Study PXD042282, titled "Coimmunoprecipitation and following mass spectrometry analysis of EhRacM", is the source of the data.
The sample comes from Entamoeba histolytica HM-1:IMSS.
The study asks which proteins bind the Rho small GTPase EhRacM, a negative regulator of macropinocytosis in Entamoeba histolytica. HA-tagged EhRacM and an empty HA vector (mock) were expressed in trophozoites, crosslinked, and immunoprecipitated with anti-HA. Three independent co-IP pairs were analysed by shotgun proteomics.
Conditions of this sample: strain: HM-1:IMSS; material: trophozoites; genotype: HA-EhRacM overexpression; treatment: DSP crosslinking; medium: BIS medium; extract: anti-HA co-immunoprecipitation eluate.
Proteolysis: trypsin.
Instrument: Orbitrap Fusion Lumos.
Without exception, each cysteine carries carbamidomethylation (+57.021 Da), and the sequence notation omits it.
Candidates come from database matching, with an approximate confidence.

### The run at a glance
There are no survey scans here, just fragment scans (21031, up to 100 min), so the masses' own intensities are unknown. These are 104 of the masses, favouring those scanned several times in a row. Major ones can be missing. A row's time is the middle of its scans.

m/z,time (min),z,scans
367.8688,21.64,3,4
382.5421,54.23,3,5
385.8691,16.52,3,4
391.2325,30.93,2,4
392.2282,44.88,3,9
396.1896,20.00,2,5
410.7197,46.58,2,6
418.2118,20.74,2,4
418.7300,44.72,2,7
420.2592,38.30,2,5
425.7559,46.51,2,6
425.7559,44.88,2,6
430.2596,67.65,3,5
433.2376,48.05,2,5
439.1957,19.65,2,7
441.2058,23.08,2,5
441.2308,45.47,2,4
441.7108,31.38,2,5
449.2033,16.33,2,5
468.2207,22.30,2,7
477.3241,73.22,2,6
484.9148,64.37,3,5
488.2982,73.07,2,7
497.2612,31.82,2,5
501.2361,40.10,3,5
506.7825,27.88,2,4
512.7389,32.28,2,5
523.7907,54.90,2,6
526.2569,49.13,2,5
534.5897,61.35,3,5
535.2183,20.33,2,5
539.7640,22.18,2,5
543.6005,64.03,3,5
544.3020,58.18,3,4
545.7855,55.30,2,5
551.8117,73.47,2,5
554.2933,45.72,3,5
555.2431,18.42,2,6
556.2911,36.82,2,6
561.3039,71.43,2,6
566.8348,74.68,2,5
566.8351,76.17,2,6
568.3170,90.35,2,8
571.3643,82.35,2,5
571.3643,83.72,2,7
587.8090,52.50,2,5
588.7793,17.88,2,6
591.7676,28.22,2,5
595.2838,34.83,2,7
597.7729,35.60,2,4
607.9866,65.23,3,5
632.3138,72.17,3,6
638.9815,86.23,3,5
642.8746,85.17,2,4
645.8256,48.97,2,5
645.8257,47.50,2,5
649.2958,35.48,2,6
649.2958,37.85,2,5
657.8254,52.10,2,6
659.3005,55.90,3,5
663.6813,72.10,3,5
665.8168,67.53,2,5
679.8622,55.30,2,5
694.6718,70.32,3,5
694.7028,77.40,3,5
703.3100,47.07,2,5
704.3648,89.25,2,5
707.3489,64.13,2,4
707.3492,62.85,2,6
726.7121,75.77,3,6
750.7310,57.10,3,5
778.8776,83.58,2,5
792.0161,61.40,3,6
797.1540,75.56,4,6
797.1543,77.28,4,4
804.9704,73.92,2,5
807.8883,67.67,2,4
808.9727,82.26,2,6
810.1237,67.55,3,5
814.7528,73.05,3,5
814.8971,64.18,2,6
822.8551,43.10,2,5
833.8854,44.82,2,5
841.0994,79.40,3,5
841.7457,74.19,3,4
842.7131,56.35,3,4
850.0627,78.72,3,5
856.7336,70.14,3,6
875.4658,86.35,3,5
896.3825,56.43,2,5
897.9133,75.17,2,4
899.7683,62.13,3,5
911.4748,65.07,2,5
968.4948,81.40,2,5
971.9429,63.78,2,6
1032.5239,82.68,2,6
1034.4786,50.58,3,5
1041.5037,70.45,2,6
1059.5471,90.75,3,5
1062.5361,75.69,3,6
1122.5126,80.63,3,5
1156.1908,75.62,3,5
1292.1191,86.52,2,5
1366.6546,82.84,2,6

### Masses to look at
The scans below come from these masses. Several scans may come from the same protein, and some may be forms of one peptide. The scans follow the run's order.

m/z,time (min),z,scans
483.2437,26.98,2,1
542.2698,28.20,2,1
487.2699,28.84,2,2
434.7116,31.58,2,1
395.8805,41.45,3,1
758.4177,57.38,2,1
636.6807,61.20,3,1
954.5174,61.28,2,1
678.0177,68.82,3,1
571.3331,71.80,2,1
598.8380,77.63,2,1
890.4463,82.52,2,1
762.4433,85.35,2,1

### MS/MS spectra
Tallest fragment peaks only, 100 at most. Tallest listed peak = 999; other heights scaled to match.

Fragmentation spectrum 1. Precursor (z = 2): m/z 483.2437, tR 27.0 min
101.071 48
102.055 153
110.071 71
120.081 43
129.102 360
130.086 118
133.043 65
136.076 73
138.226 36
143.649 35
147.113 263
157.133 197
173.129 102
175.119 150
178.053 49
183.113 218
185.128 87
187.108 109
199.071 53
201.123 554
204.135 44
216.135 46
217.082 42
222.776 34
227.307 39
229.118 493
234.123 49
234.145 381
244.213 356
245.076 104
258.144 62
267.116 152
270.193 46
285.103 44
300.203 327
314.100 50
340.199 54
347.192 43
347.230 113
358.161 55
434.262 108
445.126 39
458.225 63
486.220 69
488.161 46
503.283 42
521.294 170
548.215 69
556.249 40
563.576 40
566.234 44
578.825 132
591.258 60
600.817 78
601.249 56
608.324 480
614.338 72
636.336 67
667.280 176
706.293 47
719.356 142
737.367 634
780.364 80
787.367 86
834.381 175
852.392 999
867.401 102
Candidate: LDESSSLSK
Reliability: almost certain
Source protein: Uncharacterized protein (EHI_109920, C4M3L1)
Peak annotations:
mz,ion
852.392,y8
737.367,y7
201.123,a2
229.118,b2
608.324,y6
234.145,y2
129.102,y1-H2O
147.113,y1
834.381,y8-H2O
521.294,y5
102.055,imm E
719.356,y7-H2O
130.086,y1-NH3
347.230,y3
434.262,y4
245.076,int DE
601.249,b6-H2O
358.161,b3
199.071,int ES-H2O
216.135,y2-H2O
503.283,y5-H2O
217.082,int ES

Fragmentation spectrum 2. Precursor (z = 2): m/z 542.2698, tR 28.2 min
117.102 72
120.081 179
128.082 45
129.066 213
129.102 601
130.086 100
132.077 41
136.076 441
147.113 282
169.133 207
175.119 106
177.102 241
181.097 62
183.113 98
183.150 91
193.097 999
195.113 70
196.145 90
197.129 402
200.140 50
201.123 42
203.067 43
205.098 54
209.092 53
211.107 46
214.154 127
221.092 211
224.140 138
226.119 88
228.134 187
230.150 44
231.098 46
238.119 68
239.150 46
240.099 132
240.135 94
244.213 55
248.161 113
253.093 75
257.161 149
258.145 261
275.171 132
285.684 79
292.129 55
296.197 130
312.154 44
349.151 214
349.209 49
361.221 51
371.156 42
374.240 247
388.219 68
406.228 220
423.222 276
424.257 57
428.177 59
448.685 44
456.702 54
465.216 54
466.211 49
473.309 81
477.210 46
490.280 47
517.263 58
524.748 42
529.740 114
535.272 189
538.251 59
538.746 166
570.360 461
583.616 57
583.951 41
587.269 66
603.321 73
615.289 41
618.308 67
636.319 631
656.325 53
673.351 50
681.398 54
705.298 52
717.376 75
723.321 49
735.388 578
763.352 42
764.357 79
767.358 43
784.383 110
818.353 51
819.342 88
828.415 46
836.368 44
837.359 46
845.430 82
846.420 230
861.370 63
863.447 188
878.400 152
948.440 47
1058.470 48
Candidate: GYQVTEGTTK
Reliability: almost certain
Source protein: Uncharacterized protein (EHI_109920, C4M3L1)
Peak annotations:
mz,ion
193.097,a2
636.319,y6
129.102,y1-H2O
735.388,y7
136.076,imm Y
147.113,y1
423.222,y8-H2O^2+
846.420,y8-NH3
406.228,y4
349.151,b3
221.092,b2
535.272,y5
863.447,y8
228.134,int QV
248.161,y2
130.086,y1-NH3
183.113,int VT-H2O
845.430,y8-H2O
717.376,y7-H2O
388.219,y4-H2O
618.308,y6-H2O
517.263,y5-H2O
292.129,int YQ
200.140,int QV-CO
349.209,y3
231.098,int TE
230.150,y2-H2O
201.123,int VT

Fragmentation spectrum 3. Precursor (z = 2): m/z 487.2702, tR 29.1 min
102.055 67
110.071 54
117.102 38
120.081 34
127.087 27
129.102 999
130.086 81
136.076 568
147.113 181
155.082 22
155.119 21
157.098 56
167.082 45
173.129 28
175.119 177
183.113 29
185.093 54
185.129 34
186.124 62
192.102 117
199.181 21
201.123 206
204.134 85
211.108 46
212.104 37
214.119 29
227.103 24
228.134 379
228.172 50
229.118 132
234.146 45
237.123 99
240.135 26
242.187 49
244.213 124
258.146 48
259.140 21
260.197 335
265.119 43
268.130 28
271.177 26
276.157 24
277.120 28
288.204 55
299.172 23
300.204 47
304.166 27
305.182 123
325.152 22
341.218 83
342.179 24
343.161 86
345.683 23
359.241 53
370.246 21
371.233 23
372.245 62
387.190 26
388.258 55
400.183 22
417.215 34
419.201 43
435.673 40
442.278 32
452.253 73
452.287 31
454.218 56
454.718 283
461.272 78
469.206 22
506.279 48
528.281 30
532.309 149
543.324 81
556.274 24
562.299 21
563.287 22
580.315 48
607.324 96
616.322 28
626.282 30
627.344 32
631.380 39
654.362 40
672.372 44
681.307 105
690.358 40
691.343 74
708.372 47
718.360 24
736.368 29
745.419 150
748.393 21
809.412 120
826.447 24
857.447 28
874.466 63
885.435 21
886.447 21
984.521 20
Candidate: VENVAGVASK
Reliability: almost certain
Source protein: Uncharacterized protein (EHI_109920, C4M3L1)
Peak annotations:
mz,ion
129.102,y1-H2O
228.134,int VAG
201.123,a2
147.113,y1
745.419,y8
532.309,y6
229.118,b2
305.182,y3
809.412,b9-H2O
343.161,b3
130.086,y1-NH3
461.272,y5
102.055,imm E
874.466,y9
258.146,y6-NH3^2+
211.108,b2-H2O
234.146,y2
631.380,y7
342.179,int NVAG
299.172,int AGVA
325.152,b3-H2O

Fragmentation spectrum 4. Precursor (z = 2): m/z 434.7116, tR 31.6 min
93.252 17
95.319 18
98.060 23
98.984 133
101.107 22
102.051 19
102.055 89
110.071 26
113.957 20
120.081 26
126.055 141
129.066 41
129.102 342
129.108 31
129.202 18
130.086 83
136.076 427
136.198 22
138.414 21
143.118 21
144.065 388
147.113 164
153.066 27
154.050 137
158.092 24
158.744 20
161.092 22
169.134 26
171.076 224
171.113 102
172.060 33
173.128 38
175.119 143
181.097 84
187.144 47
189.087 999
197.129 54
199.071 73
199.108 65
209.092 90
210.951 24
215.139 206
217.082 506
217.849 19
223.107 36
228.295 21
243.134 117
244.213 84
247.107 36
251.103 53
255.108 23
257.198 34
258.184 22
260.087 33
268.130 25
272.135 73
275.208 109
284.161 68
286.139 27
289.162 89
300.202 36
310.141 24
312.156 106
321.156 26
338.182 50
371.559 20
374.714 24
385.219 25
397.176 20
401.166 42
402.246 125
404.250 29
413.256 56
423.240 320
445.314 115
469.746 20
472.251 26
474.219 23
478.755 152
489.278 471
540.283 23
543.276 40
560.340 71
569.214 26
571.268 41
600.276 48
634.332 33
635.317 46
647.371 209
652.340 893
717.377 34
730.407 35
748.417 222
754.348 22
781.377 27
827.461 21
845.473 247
Candidate: SEYSLNR
Reliability: almost certain
Source protein: V-type proton ATPase 16 kDa proteolipid subunit c (VMA3, Q24810)
Peak annotations:
mz,ion
189.087,a2
652.340,y5
217.082,b2
489.278,y4
136.076,imm Y
175.119,y1
402.246,y3
289.162,y2
102.055,imm E
199.071,b2-H2O
272.135,y2-NH3
251.103,int YS
635.317,y5-NH3
223.107,int YS-CO
634.332,y5-H2O
781.377,y6
472.251,y4-NH3
385.219,y3-NH3
158.092,y1-NH3
Another precursor seems to contribute: DTIEPTSDGIKK (3+, m/z 435.23): y1 147.113, y2 275.208, y4 445.314, y5 560.340, y6 647.371, y7 748.417, y8 845.473

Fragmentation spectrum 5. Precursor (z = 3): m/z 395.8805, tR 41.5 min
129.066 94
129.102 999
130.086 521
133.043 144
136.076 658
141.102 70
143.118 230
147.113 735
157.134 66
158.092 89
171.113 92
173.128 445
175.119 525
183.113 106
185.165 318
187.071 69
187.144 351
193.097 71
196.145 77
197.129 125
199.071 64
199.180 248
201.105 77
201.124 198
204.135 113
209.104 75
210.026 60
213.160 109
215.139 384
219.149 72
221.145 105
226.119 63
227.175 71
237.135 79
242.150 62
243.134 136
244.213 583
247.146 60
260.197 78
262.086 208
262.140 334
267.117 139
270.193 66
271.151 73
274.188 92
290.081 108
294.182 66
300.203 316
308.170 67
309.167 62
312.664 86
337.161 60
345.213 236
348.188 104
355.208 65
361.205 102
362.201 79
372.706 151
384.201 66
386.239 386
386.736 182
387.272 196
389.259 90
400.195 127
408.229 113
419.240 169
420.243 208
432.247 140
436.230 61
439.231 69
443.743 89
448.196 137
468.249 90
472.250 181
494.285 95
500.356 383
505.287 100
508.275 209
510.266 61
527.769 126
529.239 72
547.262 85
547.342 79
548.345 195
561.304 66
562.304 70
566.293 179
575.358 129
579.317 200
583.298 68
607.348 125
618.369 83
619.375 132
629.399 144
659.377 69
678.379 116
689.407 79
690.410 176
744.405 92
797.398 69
Candidate: LEGAAHVFVDK
Reliability: almost certain
Source protein: Uncharacterized protein (EHI_109920, C4M3L1)
Peak annotations:
mz,ion
129.102,y1-H2O
147.113,y1
130.086,y1-NH3
215.139,a2
262.140,y2
508.275,y4
472.250,y9^2+
372.706,y6^2+
243.134,b2
527.769,y10-H2O^2+
607.348,y5
408.229,y7^2+
361.205,y3
744.405,y6
443.743,y8^2+
308.170,int AHV
384.201,int HVF
337.161,int GAAH

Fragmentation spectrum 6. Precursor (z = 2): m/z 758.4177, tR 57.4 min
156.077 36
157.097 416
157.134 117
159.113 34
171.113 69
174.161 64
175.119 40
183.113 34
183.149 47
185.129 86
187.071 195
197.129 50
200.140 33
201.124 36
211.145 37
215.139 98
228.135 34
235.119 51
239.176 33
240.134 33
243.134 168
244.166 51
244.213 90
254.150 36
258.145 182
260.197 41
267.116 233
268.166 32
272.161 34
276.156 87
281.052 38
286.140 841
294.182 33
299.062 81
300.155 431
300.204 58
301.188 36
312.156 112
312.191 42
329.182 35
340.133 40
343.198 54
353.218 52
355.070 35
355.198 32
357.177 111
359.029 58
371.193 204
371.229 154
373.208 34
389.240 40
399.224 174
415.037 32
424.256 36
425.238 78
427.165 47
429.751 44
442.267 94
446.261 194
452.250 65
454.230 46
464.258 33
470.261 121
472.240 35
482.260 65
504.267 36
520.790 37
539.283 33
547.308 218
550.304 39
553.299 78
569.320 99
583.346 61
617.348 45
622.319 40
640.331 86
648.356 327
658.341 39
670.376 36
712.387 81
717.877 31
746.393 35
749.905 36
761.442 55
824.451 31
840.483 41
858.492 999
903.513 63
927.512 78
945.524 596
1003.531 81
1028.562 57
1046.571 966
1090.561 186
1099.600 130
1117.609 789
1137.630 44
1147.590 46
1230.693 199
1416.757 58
Candidate: VGELATSPITTGIEK
Reliability: almost certain
Source protein: Uncharacterized protein (EHI_109920, C4M3L1)
Peak annotations:
mz,ion
858.492,y8
1046.571,y10
286.140,b3
1117.609,y11
945.524,y9
300.155,int GEL
157.097,b2
648.356,y6
547.308,y5
371.193,int GELA
1230.693,y12
187.071,int GE
446.261,y4
258.145,a3
399.224,b4
243.134,int EL
371.229,y3-H2O
1099.600,y11-H2O
470.261,b5
157.134,int LA-CO
357.177,int ATSP
215.139,int IT
442.267,a5
276.156,y2
185.129,int LA
640.331,b7-H2O
553.299,b6-H2O
927.512,y9-H2O
171.113,int GI
452.250,b5-H2O
583.346,int PITTGI
1416.757,y14
1028.562,y10-H2O
761.442,y7
197.129,int IT-H2O
183.149,int PI-CO
429.751,y8^2+
312.191,int PIT
840.483,y8-H2O
389.240,y3
658.341,b7
550.304,y11-H2O^2+
211.145,int PI
254.150,int TGI-H2O
749.905,p-NH3^2+
373.208,int LATS
272.161,int TGI
294.182,int PIT-H2O
464.258,y9-H2O^2+

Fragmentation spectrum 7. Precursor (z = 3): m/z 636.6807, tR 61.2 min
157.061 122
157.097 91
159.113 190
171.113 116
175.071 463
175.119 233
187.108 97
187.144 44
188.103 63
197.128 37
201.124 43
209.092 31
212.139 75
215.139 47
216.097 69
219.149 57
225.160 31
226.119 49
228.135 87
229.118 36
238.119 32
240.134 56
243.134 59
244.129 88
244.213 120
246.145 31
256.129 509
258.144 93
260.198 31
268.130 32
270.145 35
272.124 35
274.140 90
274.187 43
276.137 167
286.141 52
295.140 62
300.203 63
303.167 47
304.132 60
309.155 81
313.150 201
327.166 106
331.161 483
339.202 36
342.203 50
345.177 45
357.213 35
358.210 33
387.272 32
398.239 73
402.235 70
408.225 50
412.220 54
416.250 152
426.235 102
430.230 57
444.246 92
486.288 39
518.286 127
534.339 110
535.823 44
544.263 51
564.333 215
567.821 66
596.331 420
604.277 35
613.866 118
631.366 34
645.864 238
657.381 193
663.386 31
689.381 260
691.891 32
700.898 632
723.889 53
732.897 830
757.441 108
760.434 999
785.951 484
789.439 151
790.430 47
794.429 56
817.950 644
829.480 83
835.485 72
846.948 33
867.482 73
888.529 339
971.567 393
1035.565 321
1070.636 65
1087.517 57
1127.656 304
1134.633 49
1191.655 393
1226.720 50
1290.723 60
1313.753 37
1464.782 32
Candidate: SSVGISSVGVM(ox)KPEFIVR
Reliability: almost certain
Source protein: V-type proton ATPase 16 kDa proteolipid subunit c (VMA3, Q24810)
Peak annotations:
mz,ion
760.434,y6
732.897,y13^2+
817.950,y15^2+
700.898,y13-CH4SO^2+
256.129,b3-H2O
785.951,y15-CH4SO^2+
331.161,b4
175.071,b2
596.331,y10^2+
1191.655,y10
971.567,y8-CH4SO
888.529,y7
1035.565,y8
1127.656,y10-CH4SO
689.381,y12^2+
645.864,y11^2+
175.119,y1
564.333,y10-CH4SO^2+
313.150,b4-H2O
657.381,y12-CH4SO^2+
159.113,int SV-CO
276.137,int M(ox)K
416.250,a5
789.439,y14^2+
518.286,y8^2+
157.061,b2-H2O
613.866,y11-CH4SO^2+
171.113,int GI
534.339,y4
757.441,y14-CH4SO^2+
426.235,b5-H2O
187.108,int SV
258.144,int GIS
444.246,b5
157.097,int VG
274.140,b3
244.129,int SVG
867.482,y16^2+
835.485,y16-CH4SO^2+
567.821,y9^2+
1070.636,y9-CH4SO
1290.723,y11
304.132,int GVM(ox)
240.134,int GIS-H2O
723.889,y13-H2O^2+
1226.720,y11-CH4SO
226.119,int SVG-H2O
1134.633,y9
303.167,a4
345.177,int GISS
535.823,y9-CH4SO^2+
274.187,y2
201.124,int IS
486.288,y8-CH4SO^2+
1313.753,y12-CH4SO
357.213,int SVGI
387.272,y3
1464.782,y13
246.145,a3
663.386,y5

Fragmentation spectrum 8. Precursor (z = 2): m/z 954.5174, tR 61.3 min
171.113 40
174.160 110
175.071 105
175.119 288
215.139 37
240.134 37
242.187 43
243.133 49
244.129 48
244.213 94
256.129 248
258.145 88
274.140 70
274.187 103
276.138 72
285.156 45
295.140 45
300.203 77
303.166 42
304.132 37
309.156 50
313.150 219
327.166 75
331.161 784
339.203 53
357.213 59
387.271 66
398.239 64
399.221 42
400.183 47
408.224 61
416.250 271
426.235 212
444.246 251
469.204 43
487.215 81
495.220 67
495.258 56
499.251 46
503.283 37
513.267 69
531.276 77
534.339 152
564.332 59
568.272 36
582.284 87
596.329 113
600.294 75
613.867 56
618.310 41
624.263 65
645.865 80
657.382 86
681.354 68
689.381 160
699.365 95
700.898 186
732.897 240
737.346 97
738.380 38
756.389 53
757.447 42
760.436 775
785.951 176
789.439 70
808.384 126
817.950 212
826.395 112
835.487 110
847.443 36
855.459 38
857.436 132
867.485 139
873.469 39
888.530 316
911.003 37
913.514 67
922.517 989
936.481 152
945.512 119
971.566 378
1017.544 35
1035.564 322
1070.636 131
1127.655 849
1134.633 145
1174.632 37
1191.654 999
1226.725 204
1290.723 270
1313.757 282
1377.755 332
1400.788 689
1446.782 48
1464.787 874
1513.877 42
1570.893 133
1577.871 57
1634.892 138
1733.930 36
The same neutral mass as scan 7, in a different charge state and at about the same time. Recurring here: scan 7's y11, y11^2+, y12^2+, y13, y13^2+, y14^2+, y15^2+ and y16^2+.
Candidate: SSVGISSVGVM(ox)KPEFIVR
Reliability: almost certain
Source protein: V-type proton ATPase 16 kDa proteolipid subunit c (VMA3, Q24810)
Peak annotations:
mz,ion
1191.654,y10
922.517,p-CH4SO^2+
1464.787,y13
1127.655,y10-CH4SO
331.161,b4
760.436,y6
1400.788,y13-CH4SO
971.566,y8-CH4SO
1377.755,y12
1035.564,y8
888.530,y7
175.119,y1
1313.757,y12-CH4SO
416.250,a5
1290.723,y11
444.246,b5
256.129,b3-H2O
732.897,y13^2+
313.150,b4-H2O
426.235,b5-H2O
817.950,y15^2+
1226.725,y11-CH4SO
700.898,y13-CH4SO^2+
785.951,y15-CH4SO^2+
689.381,y12^2+
534.339,y4
1134.633,y9
867.485,y16^2+
1634.892,y15
1570.893,y15-CH4SO
1070.636,y9-CH4SO
945.512,p-H2O^2+
596.329,y10^2+
835.487,y16-CH4SO^2+
175.071,b2
274.187,y2
699.365,b8-H2O
258.145,int GIS
657.382,y12-CH4SO^2+
645.865,y11^2+
531.276,b6
600.294,b7-H2O
276.138,int M(ox)K
274.140,b3
789.439,y14^2+
513.267,b6-H2O
387.271,y3
357.213,int SVGI
564.332,y10-CH4SO^2+
1577.871,y14
613.867,y11-CH4SO^2+
756.389,b9-H2O
1446.782,y13-H2O
244.129,int SVG
303.166,a4
1513.877,y14-CH4SO
618.310,b7
171.113,int GI
873.469,b10
855.459,b10-H2O
503.283,a6
304.132,int GVM(ox)
911.003,y17^2+
1174.632,y10-NH3
240.134,int GIS-H2O

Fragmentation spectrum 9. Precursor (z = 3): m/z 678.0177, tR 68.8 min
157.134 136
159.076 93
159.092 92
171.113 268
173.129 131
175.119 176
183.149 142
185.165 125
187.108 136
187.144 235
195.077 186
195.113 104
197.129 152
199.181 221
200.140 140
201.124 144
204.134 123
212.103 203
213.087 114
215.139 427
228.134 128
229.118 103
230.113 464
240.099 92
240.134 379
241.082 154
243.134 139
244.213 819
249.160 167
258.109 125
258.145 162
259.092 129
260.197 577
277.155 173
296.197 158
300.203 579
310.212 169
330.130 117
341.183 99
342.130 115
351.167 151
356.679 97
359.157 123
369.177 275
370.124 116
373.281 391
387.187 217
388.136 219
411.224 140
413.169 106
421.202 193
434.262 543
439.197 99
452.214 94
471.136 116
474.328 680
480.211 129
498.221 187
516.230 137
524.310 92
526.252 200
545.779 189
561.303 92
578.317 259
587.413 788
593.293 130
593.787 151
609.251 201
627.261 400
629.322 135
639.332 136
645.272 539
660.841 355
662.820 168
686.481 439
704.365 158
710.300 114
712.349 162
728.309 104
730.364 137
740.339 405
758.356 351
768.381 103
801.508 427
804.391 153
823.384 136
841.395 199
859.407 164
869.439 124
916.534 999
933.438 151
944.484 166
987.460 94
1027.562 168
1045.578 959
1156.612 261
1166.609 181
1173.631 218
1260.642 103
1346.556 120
Candidate: EKEEEITQEDDVLTILK
Reliability: almost certain
Source protein: Ubiquitin-conjugating enzyme family protein (EHI_049740, C4LUH3)
Peak annotations:
mz,ion
916.534,y8
1045.578,y9
587.413,y5
474.328,y4
260.197,y2
645.272,b5
230.113,int TQ
686.481,y6
215.139,int IT
801.508,y7
740.339,b6-H2O
627.261,b5-H2O
373.281,y3
240.134,b2-H2O
758.356,b6
369.177,b3-H2O
1156.612,y10-NH3
578.317,y10-H2O^2+
187.144,y3^2+
388.136,int EEE
1173.631,y10
387.187,b3
212.103,int TQ-H2O
841.395,b7-H2O
421.202,b7-H2O^2+
498.221,b4-H2O
1027.562,y9-H2O
859.407,b7
258.145,b2
241.082,int EE-H2O
197.129,int IT-H2O
243.134,int EI
516.230,b4
730.364,a6
259.092,int EE
258.109,int QE
359.157,int TQE
1346.556,b11
330.130,int DDV
370.124,int EEE-H2O
987.460,b8
240.099,int QE-H2O

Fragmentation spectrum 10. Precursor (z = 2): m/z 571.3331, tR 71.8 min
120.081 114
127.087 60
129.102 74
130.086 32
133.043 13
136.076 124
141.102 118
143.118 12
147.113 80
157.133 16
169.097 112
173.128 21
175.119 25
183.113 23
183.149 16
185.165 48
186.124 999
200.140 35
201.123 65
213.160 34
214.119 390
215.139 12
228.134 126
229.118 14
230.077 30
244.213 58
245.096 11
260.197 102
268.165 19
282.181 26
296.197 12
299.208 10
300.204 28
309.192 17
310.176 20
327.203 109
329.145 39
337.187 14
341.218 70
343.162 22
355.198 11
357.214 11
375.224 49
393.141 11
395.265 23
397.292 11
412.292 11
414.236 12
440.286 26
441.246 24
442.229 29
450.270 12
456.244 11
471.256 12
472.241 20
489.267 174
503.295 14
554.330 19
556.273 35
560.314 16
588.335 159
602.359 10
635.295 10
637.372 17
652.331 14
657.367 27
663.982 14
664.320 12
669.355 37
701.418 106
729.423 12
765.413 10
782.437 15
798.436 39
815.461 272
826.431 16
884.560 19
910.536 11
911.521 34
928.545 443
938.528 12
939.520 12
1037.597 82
Candidate: NVLNLVNDLK
Reliability: almost certain
Source protein: RGS domain-containing protein (EHI_160870, C4M2Q5)
Peak annotations:
mz,ion
186.124,a2
928.545,y8
214.119,b2
815.461,y7
489.267,y4
588.335,y5
228.134,int LN
327.203,b3
701.418,y6
260.197,y2
147.113,y1
129.102,y1-H2O
341.218,int LNL
201.123,int DL-CO
375.224,y3
185.165,int VL-CO
329.145,int VND
798.436,y7-NH3
200.140,int LN-CO
213.160,int VL
911.521,y8-NH3
130.086,y1-NH3
230.077,int ND
442.229,int LVND
440.286,int VLNL
441.246,b4
343.162,int NDL
472.241,y4-NH3
310.176,b3-NH3
554.330,b5
309.192,b3-H2O
229.118,int DL
471.256,y4-H2O
357.214,y3-H2O
910.536,y8-H2O
299.208,a3

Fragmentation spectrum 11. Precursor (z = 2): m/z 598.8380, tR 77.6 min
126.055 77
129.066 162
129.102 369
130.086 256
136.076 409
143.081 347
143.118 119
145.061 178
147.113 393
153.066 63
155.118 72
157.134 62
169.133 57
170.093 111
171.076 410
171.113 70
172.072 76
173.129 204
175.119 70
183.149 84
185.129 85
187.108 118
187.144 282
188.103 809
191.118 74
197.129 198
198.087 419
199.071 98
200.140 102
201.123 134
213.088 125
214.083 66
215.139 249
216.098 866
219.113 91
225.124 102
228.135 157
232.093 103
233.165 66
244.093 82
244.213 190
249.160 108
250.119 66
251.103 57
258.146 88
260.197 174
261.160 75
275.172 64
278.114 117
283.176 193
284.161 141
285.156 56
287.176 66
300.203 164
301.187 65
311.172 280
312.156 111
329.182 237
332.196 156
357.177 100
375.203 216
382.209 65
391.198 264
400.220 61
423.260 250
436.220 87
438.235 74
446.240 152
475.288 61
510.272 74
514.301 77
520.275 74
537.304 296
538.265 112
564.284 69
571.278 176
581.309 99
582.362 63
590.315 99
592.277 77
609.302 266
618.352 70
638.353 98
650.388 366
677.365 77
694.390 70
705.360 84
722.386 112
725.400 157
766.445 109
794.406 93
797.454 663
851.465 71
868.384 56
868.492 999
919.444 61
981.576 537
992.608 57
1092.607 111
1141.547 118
Candidate: NTLAFLNYIK
Reliability: almost certain
Source protein: RGS domain-containing protein (EHI_160870, C4M2Q5)
Peak annotations:
mz,ion
868.492,y7
216.098,b2
188.103,a2
797.454,y6
981.576,y8
198.087,b2-H2O
136.076,imm Y
147.113,y1
129.102,y1-H2O
650.388,y5
537.304,y4
187.144,int TL-CO
311.172,b3-H2O
391.198,int LNY
130.086,y1-NH3
423.260,y3
215.139,int TL
329.182,b3
375.203,int FLN
197.129,int TL-H2O
260.197,y2
228.135,int LN
332.196,int LAF
446.240,int AFLN
278.114,int NY
538.265,int FLNY
312.156,b3-NH3
200.140,int LN-CO
199.071,b2-NH3
219.113,int AF
185.129,int LA
261.160,int FL
520.275,y4-NH3
191.118,int AF-CO
851.465,y7-NH3
250.119,int NY-CO
233.165,int FL-CO
301.187,a3
382.209,b4-H2O
157.134,int LA-CO
400.220,b4

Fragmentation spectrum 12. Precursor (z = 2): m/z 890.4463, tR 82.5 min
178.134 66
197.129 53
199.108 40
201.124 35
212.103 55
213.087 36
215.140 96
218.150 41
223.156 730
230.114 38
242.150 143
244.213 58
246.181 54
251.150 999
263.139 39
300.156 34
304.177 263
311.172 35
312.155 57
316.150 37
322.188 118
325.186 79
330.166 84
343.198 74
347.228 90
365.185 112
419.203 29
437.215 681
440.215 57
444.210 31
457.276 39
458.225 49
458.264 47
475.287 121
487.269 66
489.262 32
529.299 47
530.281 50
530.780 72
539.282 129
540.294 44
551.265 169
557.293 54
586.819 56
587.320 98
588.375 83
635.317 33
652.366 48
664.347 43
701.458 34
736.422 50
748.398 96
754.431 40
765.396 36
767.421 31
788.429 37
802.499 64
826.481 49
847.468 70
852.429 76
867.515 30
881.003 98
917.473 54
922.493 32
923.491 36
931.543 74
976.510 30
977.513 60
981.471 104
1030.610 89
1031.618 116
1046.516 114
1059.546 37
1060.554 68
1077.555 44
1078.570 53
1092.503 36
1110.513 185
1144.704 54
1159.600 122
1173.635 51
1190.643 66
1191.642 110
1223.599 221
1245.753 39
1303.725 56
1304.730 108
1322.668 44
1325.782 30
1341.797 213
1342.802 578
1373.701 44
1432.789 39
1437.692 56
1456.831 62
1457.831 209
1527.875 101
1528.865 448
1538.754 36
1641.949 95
Candidate: GALTDVLEESTLWM(ox)AK
Reliability: almost certain
Source protein: Uncharacterized protein (EHI_109920, C4M3L1)
Peak annotations:
mz,ion
1223.599,y10
1110.513,y9
551.265,y4
242.150,b3
539.282,b6-H2O
1159.600,y10-CH4SO
1046.516,y9-CH4SO
365.185,y3
981.471,y8
325.186,b4-H2O
852.429,y7
343.198,b4
487.269,y4-CH4SO
440.215,b5-H2O
1437.692,y12
557.293,b6
917.473,y8-CH4SO
458.225,b5
652.366,b7-H2O
529.299,a6
1373.701,y12-CH4SO
1322.668,y11
664.347,y5
218.150,y2
788.429,y7-CH4SO
765.396,y6
1092.503,y9-H2O
1538.754,y13
201.124,y2-NH3
Another precursor seems to contribute: HLADPTIVETLIQTVK (2+, m/z 889.51): y2 246.181, b2 251.150, b3 322.188, y3 347.228, b4 437.215, y4 475.287, y5 588.375, b6 635.317, y6 701.458, b7 748.398, y7 802.499, b8 847.468, y8 931.543, b9 976.510, y9 1030.610, b10 1077.555, b11 1190.643, b12 1303.725, y12 1341.797, y13 1456.831

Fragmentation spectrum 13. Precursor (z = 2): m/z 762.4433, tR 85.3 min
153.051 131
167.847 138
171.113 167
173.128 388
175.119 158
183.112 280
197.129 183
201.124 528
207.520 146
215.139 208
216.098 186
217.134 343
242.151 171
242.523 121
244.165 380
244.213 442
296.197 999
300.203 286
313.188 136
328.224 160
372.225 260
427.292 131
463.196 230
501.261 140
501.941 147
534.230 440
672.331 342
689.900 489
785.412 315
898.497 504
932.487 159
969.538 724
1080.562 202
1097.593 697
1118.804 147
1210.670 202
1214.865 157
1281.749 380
Candidate: VTLLQALLNGEQPK
Reliability: almost certain
Source protein: VHS domain-containing protein (EHI_037540, C4MBC1)
Peak annotations:
mz,ion
296.197,b3-H2O
969.538,y9
1097.593,y10
201.124,b2
898.497,y8
173.128,a2
244.165,y2
672.331,y6
785.412,y7
183.112,b2-H2O
372.225,y3
215.139,int TL
1080.562,y10-NH3
1210.670,y11
197.129,int TL-H2O
242.151,int LQ
328.224,int TLL
501.261,y4
313.188,int LQA
427.292,b4

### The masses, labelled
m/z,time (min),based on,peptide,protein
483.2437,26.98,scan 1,LDESSSLSK,Uncharacterized protein (C4M3L1)
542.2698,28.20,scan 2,GYQVTEGTTK,Uncharacterized protein (C4M3L1)
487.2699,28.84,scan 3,VENVAGVASK,Uncharacterized protein (C4M3L1)
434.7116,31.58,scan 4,SEYSLNR,VMA3
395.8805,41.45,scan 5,LEGAAHVFVDK,Uncharacterized protein (C4M3L1)
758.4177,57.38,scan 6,VGELATSPITTGIEK,Uncharacterized protein (C4M3L1)
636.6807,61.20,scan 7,SSVGISSVGVM(ox)KPEFIVR,VMA3
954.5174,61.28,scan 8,SSVGISSVGVM(ox)KPEFIVR,VMA3
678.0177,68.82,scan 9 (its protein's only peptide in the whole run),EKEEEITQEDDVLTILK,Ubiquitin-conjugating enzyme family protein (C4LUH3) (rests on one peptide)
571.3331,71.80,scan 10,NVLNLVNDLK,RGS domain-containing protein (C4M2Q5)
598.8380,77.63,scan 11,NTLAFLNYIK,RGS domain-containing protein (C4M2Q5)
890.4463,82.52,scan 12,GALTDVLEESTLWM(ox)AK,Uncharacterized protein (C4M3L1)
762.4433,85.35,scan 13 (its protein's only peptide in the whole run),VTLLQALLNGEQPK,VHS domain-containing protein (C4MBC1) (rests on one peptide)

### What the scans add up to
- Scans 1, 2, 3, 5, 6 and 12: 6 peptides of Uncharacterized protein (EHI_109920, C4M3L1). These scans cover residues 104-119, 131-140, 196-205, 255-263, 276-290 and 295-305 of its 497 residues.
- Scans 4, 7 and 8: 2 peptides of V-type proton ATPase 16 kDa proteolipid subunit c (VMA3, Q24810). These scans cover residues 44-61 and 90-96 of its 177 residues.
- Scans 10 and 11: 2 peptides of RGS domain-containing protein (EHI_160870, C4M2Q5). These scans cover residues 35-44 and 421-430 of its 724 residues.